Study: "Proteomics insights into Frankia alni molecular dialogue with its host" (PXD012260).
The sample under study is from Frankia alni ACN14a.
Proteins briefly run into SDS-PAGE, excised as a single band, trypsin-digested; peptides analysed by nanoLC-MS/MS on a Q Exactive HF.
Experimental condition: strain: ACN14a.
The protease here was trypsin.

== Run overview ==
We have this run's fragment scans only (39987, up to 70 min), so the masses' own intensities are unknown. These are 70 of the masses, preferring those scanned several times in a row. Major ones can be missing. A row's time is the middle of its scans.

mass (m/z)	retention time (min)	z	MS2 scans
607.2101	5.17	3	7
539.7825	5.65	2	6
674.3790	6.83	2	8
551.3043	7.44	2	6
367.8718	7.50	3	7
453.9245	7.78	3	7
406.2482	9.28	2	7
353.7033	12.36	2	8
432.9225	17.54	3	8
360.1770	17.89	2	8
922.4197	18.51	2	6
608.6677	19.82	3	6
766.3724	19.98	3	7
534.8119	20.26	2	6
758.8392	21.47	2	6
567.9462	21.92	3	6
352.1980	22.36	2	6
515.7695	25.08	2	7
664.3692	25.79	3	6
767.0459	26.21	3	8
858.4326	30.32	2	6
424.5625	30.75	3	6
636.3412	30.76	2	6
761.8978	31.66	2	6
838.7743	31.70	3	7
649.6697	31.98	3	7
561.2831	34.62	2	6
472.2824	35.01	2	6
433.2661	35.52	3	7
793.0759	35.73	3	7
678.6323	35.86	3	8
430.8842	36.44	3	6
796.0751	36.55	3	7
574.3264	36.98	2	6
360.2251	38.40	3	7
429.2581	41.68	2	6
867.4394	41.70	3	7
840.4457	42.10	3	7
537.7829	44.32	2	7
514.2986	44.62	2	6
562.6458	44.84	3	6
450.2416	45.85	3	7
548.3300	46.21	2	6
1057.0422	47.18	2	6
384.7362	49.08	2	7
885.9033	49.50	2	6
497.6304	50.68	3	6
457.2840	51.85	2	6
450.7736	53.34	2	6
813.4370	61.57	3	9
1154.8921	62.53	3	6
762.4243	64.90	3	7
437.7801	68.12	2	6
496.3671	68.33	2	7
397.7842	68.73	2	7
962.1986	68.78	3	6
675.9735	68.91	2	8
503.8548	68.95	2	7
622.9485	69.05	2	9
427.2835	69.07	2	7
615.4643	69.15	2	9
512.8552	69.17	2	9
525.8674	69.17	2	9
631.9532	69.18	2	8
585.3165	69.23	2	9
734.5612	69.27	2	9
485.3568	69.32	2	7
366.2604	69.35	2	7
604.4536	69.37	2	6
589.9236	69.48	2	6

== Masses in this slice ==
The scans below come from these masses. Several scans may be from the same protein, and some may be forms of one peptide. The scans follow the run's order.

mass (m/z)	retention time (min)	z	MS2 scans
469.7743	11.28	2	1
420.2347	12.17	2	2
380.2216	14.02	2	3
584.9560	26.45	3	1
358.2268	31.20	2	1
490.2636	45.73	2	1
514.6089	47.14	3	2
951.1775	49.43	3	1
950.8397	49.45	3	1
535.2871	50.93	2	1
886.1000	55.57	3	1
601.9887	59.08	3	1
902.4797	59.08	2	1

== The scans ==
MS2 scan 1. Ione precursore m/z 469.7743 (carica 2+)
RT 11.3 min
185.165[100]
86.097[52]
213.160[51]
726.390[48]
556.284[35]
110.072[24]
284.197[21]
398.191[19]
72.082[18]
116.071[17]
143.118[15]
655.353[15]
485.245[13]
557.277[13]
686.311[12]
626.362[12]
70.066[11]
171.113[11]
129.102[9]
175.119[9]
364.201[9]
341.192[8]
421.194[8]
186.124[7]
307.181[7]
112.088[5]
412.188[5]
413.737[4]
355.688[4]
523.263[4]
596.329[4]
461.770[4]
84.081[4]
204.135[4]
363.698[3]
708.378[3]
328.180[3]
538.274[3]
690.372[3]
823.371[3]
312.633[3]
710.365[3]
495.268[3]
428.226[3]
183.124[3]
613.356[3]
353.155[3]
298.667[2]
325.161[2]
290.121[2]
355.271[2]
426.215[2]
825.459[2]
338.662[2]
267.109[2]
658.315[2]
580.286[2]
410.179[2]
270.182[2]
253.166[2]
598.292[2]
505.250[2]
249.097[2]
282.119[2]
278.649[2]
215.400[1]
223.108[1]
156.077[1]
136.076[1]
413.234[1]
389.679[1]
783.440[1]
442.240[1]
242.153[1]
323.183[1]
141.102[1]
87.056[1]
Candidate: LVAVAGSHGK
Assignment confidence: 0.99
Fragment annotation: a2 185.165, immonium L/I 86.097, b2 213.160, y8 726.390, y6 556.284, immonium H 110.072, b3 284.197, immonium V 72.082, internal VA-CO 143.118, y7 655.353, y5 485.245, internal VA 171.113, y1-H2O 129.102, y3 341.192, y2-H2O 186.124, immonium K-NH3 84.081, y2 204.135, y8^2+ 363.698, y8-H2O 708.378, y7^2+ 328.180, y6-H2O 538.274, y4 428.226, internal AGSH 353.155, y9 825.459, internal VAV 270.182, internal GSH 282.119, y6^2+ 278.649, y9^2+ 413.234, internal AVA 242.153, y3-H2O 323.183

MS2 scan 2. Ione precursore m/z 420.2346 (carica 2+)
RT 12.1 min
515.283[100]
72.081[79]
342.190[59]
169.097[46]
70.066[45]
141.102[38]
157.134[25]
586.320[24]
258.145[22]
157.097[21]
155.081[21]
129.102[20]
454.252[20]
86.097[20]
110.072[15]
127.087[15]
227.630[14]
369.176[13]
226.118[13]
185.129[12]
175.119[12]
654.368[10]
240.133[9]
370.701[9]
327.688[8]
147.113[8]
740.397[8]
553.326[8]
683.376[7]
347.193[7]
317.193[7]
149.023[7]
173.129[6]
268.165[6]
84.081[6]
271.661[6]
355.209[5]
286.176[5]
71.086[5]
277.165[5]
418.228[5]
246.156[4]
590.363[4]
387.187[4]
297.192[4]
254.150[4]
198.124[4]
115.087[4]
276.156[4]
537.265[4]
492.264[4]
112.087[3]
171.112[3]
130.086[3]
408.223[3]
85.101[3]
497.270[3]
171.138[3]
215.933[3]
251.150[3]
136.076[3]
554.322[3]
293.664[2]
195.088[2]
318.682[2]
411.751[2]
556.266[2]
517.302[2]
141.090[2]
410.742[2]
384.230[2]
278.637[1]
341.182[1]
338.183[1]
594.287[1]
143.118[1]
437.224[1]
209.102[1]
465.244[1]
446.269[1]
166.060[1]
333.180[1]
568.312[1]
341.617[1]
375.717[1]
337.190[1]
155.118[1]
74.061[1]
Candidate: VGPAPAAEK
Assignment confidence: 0.99
Fragment annotation: y5 515.283, immonium V 72.081, y7^2+ 342.190, internal PA 169.097, immonium P 70.066, internal PA-CO 141.102, y6 586.320, y5^2+ 258.145, b2 157.097, internal GP 155.081, a2 129.102, internal GP-CO 127.087, internal PAAE 369.176, internal GPA 226.118, internal APA 240.133, y8^2+ 370.701, y1 147.113, y8 740.397, y7 683.376, y3 347.193, immonium K-NH3 84.081, y4 418.228, b3 254.150, y2 276.156, internal PAPAAE 537.265, y1-NH3 130.086, internal PAPAA 408.223, y5-H2O 497.270, y6^2+ 293.664, y6-H2O 568.312

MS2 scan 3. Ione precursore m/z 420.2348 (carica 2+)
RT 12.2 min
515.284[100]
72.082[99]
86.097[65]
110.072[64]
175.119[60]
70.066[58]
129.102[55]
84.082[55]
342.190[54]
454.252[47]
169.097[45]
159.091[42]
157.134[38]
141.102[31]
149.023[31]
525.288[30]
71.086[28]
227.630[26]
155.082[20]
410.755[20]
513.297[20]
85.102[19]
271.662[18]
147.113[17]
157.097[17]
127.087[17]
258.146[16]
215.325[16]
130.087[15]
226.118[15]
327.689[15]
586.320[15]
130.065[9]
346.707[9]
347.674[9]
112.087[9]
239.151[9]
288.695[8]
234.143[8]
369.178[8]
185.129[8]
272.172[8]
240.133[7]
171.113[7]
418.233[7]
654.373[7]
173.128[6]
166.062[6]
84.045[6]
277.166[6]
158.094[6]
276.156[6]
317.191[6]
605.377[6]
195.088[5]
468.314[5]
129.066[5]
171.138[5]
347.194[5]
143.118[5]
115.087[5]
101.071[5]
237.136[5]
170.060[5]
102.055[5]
The same precursor as scan 2 and at about the same time. The peaks in common include scan 2's y1, y2, y3, y4, y5, y5^2+, y6 and y7^2+.
Candidate: VGPAPAAEK
Assignment confidence: 0.99
Fragment annotation: y5 515.284, immonium V 72.082, immonium P 70.066, a2 129.102, immonium K-NH3 84.082, y7^2+ 342.190, y1 147.113, b2 157.097, y5^2+ 258.146, y1-NH3 130.087, internal GPA 226.118, y6 586.320, internal PAAE 369.178, internal APA 240.133, y4 418.233, immonium E-H2O 84.045, y2 276.156, y3 347.194, immonium E 102.055

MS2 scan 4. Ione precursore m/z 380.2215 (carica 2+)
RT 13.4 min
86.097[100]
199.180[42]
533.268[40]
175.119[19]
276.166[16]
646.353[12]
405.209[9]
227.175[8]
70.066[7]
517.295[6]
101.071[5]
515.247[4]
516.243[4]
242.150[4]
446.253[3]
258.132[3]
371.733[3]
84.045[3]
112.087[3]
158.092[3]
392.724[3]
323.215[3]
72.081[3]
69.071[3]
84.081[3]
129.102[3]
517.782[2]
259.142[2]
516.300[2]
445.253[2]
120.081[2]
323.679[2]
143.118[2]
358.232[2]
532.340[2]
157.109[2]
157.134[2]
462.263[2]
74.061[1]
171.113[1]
Candidate: LLSAEAR
Assignment confidence: 0.70
Fragment annotation: immonium L/I 86.097, a2 199.180, y5 533.268, y1 175.119, y6 646.353, b2 227.175, y5-NH3 516.243, y5-H2O^2+ 258.132, immonium E-H2O 84.045, immonium R-NH3 112.087, y1-NH3 158.092, y6^2+ 323.679, y1-H2O 157.109

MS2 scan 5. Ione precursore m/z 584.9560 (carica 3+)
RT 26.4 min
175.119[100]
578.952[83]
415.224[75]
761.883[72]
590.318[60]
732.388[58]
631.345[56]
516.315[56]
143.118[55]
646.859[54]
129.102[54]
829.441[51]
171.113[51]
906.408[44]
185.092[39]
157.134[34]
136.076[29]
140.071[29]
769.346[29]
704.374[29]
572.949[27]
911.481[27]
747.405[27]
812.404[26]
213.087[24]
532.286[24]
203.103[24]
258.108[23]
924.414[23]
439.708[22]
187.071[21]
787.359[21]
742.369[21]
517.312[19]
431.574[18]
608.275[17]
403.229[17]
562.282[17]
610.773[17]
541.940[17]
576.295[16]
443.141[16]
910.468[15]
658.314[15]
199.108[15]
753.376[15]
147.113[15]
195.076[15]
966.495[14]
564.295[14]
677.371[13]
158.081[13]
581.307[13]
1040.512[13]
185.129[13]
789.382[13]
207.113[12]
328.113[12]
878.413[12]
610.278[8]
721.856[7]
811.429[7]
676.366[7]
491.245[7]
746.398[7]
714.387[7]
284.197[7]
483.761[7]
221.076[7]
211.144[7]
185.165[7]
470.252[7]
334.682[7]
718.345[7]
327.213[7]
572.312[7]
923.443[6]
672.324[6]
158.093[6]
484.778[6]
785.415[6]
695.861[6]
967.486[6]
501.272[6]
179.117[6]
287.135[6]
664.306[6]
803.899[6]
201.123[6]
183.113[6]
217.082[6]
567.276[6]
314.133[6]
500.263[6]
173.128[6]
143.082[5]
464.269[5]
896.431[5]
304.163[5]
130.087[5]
Candidate: ETDDLGRHPTDLVER
Assignment confidence: 0.99
Fragment annotation: y1 175.119, precursor-H2O^3+ 578.952, y7^2+ 415.224, y13^2+ 761.883, y10^2+ 590.318, y6 732.388, y5 631.345, y4 516.315, internal LG-CO 143.118, y11^2+ 646.859, y7 829.441, internal LG 171.113, b8-H2O 906.408, b7-H2O 769.346, y12^2+ 704.374, y14^2+ 812.404, b2-H2O 213.087, a2 203.103, b8 924.414, b7 787.359, y3 403.229, b11-NH3^2+ 610.773, y14^3+ 541.940, b4-H2O 443.141, internal PT 199.108, y13-NH3^2+ 753.376, y8 966.495, y10-H2O^2+ 581.307, b3-H2O 328.113, b11-H2O^2+ 610.278, y7-H2O 811.429, y6-H2O 714.387, y8^2+ 483.761, internal LGR 327.213, y1-NH3 158.093, y12-NH3^2+ 695.861, y2-NH3 287.135, y14-NH3^2+ 803.899, internal TD 217.082, internal PTD 314.133, y2 304.163

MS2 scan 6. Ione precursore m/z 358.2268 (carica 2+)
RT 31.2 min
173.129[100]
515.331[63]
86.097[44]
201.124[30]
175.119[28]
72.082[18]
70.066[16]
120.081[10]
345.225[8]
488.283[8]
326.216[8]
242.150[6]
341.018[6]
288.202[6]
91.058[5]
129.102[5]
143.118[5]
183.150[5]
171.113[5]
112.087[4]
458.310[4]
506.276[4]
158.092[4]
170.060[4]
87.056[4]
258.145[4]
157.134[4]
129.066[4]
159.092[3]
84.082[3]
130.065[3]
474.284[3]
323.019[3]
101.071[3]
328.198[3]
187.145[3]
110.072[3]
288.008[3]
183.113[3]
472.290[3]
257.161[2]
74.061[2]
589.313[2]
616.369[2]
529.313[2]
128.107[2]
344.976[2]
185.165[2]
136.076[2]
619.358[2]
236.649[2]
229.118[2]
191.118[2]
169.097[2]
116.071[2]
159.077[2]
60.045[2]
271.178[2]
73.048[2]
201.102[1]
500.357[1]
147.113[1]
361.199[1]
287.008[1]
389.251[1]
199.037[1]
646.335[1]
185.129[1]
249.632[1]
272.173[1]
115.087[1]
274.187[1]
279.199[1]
Candidate: SLGLAVR
Assignment confidence: 0.99
Fragment annotation: a2 173.129, y5 515.331, immonium L/I 86.097, b2 201.124, y1 175.119, immonium V 72.082, y3 345.225, internal GLA 242.150, internal LG-CO 143.118, internal LG 171.113, immonium R-NH3 112.087, y4 458.310, y1-NH3 158.092, b3 258.145, internal LA-CO 157.134, y3-NH3 328.198, b2-H2O 183.113, y2-NH3 257.161, a1 60.045, internal LA 185.129, y2 274.187

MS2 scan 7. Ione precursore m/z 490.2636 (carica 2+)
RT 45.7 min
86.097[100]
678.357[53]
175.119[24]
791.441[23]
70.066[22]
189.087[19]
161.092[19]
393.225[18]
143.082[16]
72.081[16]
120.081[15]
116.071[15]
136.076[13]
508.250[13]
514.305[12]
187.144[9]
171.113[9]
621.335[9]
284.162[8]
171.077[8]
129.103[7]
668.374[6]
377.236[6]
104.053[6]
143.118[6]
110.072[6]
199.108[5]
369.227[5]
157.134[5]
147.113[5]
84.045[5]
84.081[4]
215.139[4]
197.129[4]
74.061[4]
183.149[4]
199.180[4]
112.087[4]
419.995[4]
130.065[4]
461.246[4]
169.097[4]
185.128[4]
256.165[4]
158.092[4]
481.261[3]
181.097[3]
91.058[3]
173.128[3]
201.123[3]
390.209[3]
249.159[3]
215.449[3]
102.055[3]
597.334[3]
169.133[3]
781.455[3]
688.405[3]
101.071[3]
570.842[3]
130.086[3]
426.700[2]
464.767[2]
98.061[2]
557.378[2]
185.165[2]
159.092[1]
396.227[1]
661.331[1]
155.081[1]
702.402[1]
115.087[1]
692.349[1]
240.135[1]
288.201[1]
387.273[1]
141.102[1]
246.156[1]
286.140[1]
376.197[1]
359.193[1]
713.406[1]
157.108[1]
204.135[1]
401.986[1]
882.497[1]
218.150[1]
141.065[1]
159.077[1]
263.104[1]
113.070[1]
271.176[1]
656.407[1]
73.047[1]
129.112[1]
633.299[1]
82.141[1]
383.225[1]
Candidate: STLGLDFAR
Assignment confidence: 0.99
Fragment annotation: immonium L/I 86.097, y6 678.357, y1 175.119, y7 791.441, b2 189.087, a2 161.092, y3 393.225, immonium F 120.081, y4 508.250, internal TL-CO 187.144, internal LG 171.113, y5 621.335, b3-H2O 284.162, b2-H2O 171.077, internal LG-CO 143.118, internal TL 215.139, internal TL-H2O 197.129, immonium T 74.061, immonium R-NH3 112.087, y1-NH3 158.092, precursor-H2O^2+ 481.261, y7^2+ 396.227, y6-NH3 661.331, y2 246.156, internal GLD 286.140, y3-NH3 376.197, b4 359.193, y1-H2O 157.108, internal DF 263.104, immonium R 129.112

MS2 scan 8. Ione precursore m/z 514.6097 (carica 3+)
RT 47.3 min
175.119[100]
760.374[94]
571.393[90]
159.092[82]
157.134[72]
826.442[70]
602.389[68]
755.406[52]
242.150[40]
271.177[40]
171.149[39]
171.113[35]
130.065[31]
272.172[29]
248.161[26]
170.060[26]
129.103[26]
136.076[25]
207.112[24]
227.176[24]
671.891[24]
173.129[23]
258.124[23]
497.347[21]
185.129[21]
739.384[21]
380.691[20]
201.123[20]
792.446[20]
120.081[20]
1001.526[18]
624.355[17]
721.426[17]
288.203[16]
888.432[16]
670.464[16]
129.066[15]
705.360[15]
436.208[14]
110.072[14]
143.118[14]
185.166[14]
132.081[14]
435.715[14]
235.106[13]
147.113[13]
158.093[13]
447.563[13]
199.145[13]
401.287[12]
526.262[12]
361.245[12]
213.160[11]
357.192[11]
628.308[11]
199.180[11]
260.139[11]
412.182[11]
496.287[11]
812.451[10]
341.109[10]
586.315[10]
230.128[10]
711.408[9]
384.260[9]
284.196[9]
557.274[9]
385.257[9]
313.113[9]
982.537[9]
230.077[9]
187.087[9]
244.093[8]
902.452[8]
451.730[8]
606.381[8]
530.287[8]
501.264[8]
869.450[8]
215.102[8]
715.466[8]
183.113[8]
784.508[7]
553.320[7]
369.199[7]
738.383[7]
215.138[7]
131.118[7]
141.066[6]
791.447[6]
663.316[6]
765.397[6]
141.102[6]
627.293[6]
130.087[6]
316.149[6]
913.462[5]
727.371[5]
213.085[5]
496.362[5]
Candidate: ALWAVLQPHTYSR
Assignment confidence: 0.90
Fragment annotation: y1 175.119, y6 760.374, immonium W 159.092, a2 157.134, immonium Y 136.076, b2 185.129, y6^2+ 380.691, y8 1001.526, y7 888.432, y7-NH3^2+ 436.208, immonium H 110.072, y7-H2O^2+ 435.715, y1-NH3 158.093, y4 526.262, internal WAV 357.192, y10^2+ 586.315, internal AVL 284.196, y8^2+ 501.264, y5 663.316
Probably mixed in: AGDNVGLLLR, 2+, precursor 514.30. Ions: b2 129.066, b3 244.093, y2 288.203, y3 401.287, y5 571.393, y6 670.464, y7 784.508

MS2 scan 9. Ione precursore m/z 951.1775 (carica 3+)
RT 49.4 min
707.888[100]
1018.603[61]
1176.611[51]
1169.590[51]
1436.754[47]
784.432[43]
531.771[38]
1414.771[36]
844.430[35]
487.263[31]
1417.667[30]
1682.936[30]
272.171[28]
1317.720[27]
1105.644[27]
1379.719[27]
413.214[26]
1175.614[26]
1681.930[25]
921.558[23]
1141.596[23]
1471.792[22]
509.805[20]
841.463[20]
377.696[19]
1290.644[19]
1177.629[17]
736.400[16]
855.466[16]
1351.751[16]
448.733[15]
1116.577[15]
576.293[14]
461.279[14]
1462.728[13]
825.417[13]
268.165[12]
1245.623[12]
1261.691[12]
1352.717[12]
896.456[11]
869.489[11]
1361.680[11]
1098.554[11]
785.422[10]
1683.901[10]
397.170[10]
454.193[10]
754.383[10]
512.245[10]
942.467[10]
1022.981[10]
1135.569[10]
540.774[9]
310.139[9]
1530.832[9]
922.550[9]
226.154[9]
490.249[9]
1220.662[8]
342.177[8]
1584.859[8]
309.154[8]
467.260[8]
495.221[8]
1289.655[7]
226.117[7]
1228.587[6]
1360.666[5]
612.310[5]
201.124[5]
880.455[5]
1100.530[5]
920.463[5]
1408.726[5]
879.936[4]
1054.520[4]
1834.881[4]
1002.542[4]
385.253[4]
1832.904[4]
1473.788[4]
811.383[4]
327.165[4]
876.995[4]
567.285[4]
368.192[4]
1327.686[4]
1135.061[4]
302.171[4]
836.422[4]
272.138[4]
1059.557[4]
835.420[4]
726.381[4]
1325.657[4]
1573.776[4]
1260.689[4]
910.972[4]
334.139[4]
Candidate: RDPATAAAAATTAPIGPPDSPPPTGIALPR selected as M+1
Assignment confidence: 0.99
Fragment annotation: y14^2+ 707.888, y10 1018.603, b13 1169.590, b16 1436.754, y16-NH3^2+ 784.432, y14 1414.771, y17 isotope 1682.936, y2 272.171, y13 1317.720, y11 1105.644, b15 1379.719, b9^2+ 413.214, y17 1681.930, y9 921.558, a13 1141.596, y15 1471.792, y10^2+ 509.805, y17^2+ 841.463, b8^2+ 377.696, y15^2+ 736.400, b10^2+ 448.733, b13-H2O^2+ 576.293, y9^2+ 461.279, b9 825.417, internal PIG 268.165, b10 896.456, b12 1098.554, internal PPDS 397.170, b8 754.383, b12-H2O^2+ 540.774, internal PPD 310.139, b11-H2O^2+ 490.249, y12 1220.662, b7^2+ 342.177, y16 1584.859, b6 612.310, y3 385.253, b20 1832.904, y18^2+ 876.995, b2 272.138

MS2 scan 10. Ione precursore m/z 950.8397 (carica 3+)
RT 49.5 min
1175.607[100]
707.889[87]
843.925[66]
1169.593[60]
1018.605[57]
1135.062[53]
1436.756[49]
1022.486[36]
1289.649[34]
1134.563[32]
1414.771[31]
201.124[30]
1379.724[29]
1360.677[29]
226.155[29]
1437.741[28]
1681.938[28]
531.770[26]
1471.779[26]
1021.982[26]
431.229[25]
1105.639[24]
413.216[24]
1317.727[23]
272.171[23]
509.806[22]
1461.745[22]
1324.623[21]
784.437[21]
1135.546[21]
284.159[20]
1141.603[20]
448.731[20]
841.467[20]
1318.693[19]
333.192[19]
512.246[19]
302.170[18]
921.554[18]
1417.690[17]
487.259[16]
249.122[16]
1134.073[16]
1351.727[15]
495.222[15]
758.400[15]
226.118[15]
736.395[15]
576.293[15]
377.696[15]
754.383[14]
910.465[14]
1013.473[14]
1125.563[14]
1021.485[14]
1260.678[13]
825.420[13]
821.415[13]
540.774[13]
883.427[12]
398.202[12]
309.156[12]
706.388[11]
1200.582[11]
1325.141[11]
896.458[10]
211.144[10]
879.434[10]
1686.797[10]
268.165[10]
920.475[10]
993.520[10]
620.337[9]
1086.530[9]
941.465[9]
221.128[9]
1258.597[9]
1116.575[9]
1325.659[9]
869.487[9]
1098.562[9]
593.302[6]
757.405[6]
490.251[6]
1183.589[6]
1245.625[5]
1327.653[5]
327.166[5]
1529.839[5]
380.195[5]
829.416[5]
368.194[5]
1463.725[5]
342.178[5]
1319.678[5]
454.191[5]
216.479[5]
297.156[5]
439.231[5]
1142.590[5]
Candidate: RDPATAAAAATTAPIGPPDSPPPTGIALPR
Assignment confidence: 0.90
Fragment annotation: y14^2+ 707.889, b13 1169.593, y10 1018.605, b16 1436.756, y14 1414.771, b15 1379.724, y17 1681.938, y15 1471.779, y11 1105.639, b9^2+ 413.216, y13 1317.727, y2 272.171, y10^2+ 509.806, y16-NH3^2+ 784.437, a13 1141.603, b10^2+ 448.731, y17^2+ 841.467, y9 921.554, a15 1351.727, b17-H2O^2+ 758.400, y15^2+ 736.395, b13-H2O^2+ 576.293, b8^2+ 377.696, b8 754.383, b9 825.420, b12-H2O^2+ 540.774, b10 896.458, b10-NH3 879.434, internal PIG 268.165, b12 1098.562, b11-H2O^2+ 490.251, b7^2+ 342.178

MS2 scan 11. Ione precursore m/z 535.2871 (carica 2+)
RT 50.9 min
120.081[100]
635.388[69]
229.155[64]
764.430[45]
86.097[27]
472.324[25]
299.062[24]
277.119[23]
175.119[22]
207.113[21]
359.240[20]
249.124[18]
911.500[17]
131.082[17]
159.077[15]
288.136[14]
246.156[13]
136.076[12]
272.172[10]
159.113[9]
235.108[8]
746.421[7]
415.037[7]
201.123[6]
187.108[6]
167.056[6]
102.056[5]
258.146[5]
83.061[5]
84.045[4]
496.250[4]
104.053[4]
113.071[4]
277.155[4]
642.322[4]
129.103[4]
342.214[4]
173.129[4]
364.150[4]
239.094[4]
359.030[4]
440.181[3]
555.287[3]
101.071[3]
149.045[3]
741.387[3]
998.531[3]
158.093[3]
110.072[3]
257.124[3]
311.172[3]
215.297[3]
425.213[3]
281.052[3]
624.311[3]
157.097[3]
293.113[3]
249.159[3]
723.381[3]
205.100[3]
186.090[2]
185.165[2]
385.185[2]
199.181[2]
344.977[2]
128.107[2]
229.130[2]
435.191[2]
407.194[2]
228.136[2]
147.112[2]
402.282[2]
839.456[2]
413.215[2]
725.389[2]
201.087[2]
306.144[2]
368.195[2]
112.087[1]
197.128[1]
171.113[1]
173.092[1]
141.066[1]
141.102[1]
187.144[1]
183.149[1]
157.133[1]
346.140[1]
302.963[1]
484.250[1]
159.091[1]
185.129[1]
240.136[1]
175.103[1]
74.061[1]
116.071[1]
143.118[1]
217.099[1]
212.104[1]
Candidate: ASFEYLLAR
Assignment confidence: 0.99
Fragment annotation: immonium F 120.081, y5 635.388, y6 764.430, immonium L/I 86.097, y4 472.324, internal FE 277.119, y1 175.119, internal SF-CO 207.113, y3 359.240, internal FE-CO 249.124, y7 911.500, a2 131.082, b2 159.077, b3-H2O 288.136, y2 246.156, immonium Y 136.076, internal SF 235.108, y6-H2O 746.421, immonium E 102.056, immonium E-H2O 84.045, internal YL 277.155, y3-NH3 342.214, internal SFE 364.150, internal FEY 440.181, y8 998.531, y1-NH3 158.093, internal EY 293.113, internal YL-CO 249.159, y2-NH3 229.130, b4 435.191, a4 407.194, b3 306.144, immonium R-NH3 112.087, b2-H2O 141.066, internal LA-CO 157.133, internal SFE-H2O 346.140, internal LA 185.129, internal SF-H2O 217.099

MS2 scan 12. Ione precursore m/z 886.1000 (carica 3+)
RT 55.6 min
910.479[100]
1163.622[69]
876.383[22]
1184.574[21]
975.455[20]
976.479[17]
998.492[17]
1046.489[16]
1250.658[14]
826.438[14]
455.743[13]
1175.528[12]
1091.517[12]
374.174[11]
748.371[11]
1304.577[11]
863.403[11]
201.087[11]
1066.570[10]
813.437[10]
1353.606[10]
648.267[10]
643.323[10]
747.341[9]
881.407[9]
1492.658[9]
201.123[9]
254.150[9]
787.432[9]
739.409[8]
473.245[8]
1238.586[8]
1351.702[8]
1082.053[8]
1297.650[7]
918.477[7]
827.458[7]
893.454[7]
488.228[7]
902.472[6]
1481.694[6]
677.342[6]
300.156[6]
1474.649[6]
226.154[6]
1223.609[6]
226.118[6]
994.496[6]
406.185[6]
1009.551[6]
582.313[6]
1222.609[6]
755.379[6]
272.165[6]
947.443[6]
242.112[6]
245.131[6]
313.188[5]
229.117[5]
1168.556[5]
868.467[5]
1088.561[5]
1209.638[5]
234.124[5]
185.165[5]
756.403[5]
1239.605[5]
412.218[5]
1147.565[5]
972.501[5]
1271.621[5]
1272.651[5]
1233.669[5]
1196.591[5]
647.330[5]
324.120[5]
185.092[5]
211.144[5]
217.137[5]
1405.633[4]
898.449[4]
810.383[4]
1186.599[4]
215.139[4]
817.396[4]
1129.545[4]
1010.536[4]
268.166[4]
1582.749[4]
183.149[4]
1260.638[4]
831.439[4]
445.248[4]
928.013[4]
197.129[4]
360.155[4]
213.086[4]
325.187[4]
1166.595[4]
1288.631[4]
Candidate: GGRDFDVEVAEETSPGVPGLSFSFR selected as M+1
Assignment confidence: 0.99
Fragment annotation: y8 910.479, y11 1163.622, b8 876.383, b9 975.455, b10 1046.489, y12 1250.658, y8^2+ 455.743, b11 1175.528, b7^2+ 374.174, b12 1304.577, internal AE 201.087, y10 1066.570, b6 648.267, y5 643.323, b7 747.341, b14 1492.658, internal LS 201.123, internal PGV 254.150, y13 1351.702, y8-NH3 893.454, b9^2+ 488.228, internal EVA 300.156, b14-H2O 1474.649, y9 1009.551, y11^2+ 582.313, internal SPG 242.112, internal VE 229.117, y6 756.403, internal SP 185.092, b13 1405.633, internal PGL 268.166, internal VP 197.129

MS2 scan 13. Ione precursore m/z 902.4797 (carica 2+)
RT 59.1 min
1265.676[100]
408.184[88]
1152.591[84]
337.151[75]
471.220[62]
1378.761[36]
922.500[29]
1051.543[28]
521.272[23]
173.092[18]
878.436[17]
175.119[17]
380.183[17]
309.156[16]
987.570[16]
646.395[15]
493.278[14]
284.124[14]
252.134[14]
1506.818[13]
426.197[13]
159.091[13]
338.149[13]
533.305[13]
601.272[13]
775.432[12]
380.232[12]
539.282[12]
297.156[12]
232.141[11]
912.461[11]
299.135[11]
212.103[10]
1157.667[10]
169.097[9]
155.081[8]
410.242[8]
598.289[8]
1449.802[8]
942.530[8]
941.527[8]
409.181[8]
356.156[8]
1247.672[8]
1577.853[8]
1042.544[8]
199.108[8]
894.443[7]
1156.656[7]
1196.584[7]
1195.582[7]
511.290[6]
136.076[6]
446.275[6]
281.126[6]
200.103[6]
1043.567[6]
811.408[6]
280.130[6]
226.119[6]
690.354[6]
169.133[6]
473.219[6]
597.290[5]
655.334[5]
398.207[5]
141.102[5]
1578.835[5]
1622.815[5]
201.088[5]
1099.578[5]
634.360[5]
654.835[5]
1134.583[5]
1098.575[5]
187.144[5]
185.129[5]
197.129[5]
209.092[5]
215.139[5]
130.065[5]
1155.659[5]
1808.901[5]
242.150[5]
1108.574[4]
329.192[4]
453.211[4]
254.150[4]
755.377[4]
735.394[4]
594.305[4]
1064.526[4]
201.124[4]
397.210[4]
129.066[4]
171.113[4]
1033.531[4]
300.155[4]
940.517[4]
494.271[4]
Candidate: EPAGAILTEFELSTIGR
Assignment confidence: 0.99
Fragment annotation: y11 1265.676, b5-H2O 408.184, y10 1152.591, b4-H2O 337.151, y12 1378.761, y8 922.500, y9 1051.543, b6-H2O 521.272, y1 175.119, y6 646.395, y14 1506.818, b5 426.197, y5 533.305, y7 775.432, b6 539.282, internal PAGA 297.156, y2 232.141, internal PA 169.097, internal PAGAI 410.242, y13 1449.802, y11-H2O 1247.672, y15 1577.853, a2 199.108, a6 511.290, y4 446.275, internal AGA 200.103, b3-H2O 280.130, internal PAG 226.119, internal PA-CO 141.102, b7-H2O 634.360, y10-H2O 1134.583, internal LT-CO 187.144, internal AI 185.129, internal LT-H2O 197.129, b2-H2O 209.092, internal LT 215.139, internal GAI 242.150, internal LS 201.124, internal AG 129.066, internal IG 171.113, y9-H2O 1033.531

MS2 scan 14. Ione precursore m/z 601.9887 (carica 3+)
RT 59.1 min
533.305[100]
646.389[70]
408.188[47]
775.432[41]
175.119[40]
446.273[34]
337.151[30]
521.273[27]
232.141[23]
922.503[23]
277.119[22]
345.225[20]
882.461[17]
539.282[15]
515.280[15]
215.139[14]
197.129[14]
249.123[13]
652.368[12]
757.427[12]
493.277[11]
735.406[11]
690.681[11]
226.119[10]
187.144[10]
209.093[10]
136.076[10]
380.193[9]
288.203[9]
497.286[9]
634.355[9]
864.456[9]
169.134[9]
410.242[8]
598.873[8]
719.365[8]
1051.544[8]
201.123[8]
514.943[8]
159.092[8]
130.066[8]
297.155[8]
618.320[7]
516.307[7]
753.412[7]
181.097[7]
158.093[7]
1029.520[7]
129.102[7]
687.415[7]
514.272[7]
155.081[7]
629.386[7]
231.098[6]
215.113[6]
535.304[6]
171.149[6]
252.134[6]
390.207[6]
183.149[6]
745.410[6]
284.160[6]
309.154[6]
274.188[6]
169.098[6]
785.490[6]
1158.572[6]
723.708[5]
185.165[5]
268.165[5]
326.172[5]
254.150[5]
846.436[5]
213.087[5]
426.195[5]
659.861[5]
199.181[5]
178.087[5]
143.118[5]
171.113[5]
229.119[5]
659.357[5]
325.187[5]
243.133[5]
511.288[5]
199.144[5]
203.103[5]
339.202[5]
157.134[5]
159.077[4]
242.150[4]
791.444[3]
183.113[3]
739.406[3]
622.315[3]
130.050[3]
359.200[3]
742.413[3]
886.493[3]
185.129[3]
Same neutral mass as scan 13, in a different charge state and at about the same time. Shared peaks include that scan's y1, y2, y4, y5, y6, y7, y8 and y9.
Candidate: EPAGAILTEFELSTIGR
Assignment confidence: 0.99
Fragment annotation: y5 533.305, y6 646.389, b5-H2O 408.188, y7 775.432, y1 175.119, y4 446.273, b4-H2O 337.151, b6-H2O 521.273, y2 232.141, y8 922.503, internal EF 277.119, y3 345.225, b9 882.461, b6 539.282, internal LT 215.139, internal LT-H2O 197.129, internal EF-CO 249.123, b7 652.368, y7-H2O 757.427, b8-H2O 735.406, internal PAG 226.119, internal LT-CO 187.144, b2-H2O 209.093, b7-H2O 634.355, b9-H2O 864.456, internal PAGAI 410.242, y9 1051.544, internal LS 201.123, internal PAGA 297.155, b8 753.412, y1-NH3 158.093, b10 1029.520, internal TE 231.098, y2-NH3 215.113, internal PA 169.098, b11 1158.572, internal TE-H2O 213.087, b5 426.195, internal IG-CO 143.118, internal IG 171.113, internal EL 243.133, a6 511.288, internal TE-CO 203.103, internal AI-CO 157.134, internal GAI 242.150, internal LS-H2O 183.113, internal AI 185.129

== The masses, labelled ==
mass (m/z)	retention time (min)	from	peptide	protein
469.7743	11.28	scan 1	LVAVAGSHGK	murC
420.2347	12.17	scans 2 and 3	VGPAPAAEK	murC
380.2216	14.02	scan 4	LLSAEAR (uncertain)	dnaB, if the peptide is right
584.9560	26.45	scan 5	ETDDLGRHPTDLVER	murC
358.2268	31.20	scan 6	SLGLAVR	murC
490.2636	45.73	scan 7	STLGLDFAR	dnaB
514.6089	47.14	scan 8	ALWAVLQPHTYSR	murC
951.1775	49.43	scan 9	RDPATAAAAATTAPIGPPDSPPPTGIALPR selected as M+1	murC
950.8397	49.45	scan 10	RDPATAAAAATTAPIGPPDSPPPTGIALPR	murC
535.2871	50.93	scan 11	ASFEYLLAR	Uncharacterized protein (Q0RH74)
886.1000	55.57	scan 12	GGRDFDVEVAEETSPGVPGLSFSFR selected as M+1	Uncharacterized protein (Q0RH74)
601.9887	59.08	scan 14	EPAGAILTEFELSTIGR	Uncharacterized protein (Q0RH74)
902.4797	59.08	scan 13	EPAGAILTEFELSTIGR	Uncharacterized protein (Q0RH74)

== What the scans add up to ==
- Scans 1, 2, 3, 5, 6, 8, 9 and 10: 6 peptides of UDP-N-acetylmuramate--L-alanine ligase (murC, Q0RNN9). These scans cover residues 56-64, 93-99, 114-123, 358-387, 469-481 and 509-523 of its 588 residues.
- Scans 11, 12, 13 and 14: 3 peptides of Uncharacterized protein (FRAAL4517, Q0RH74). These scans cover residues 5-29 and 56-81 of its 96 residues.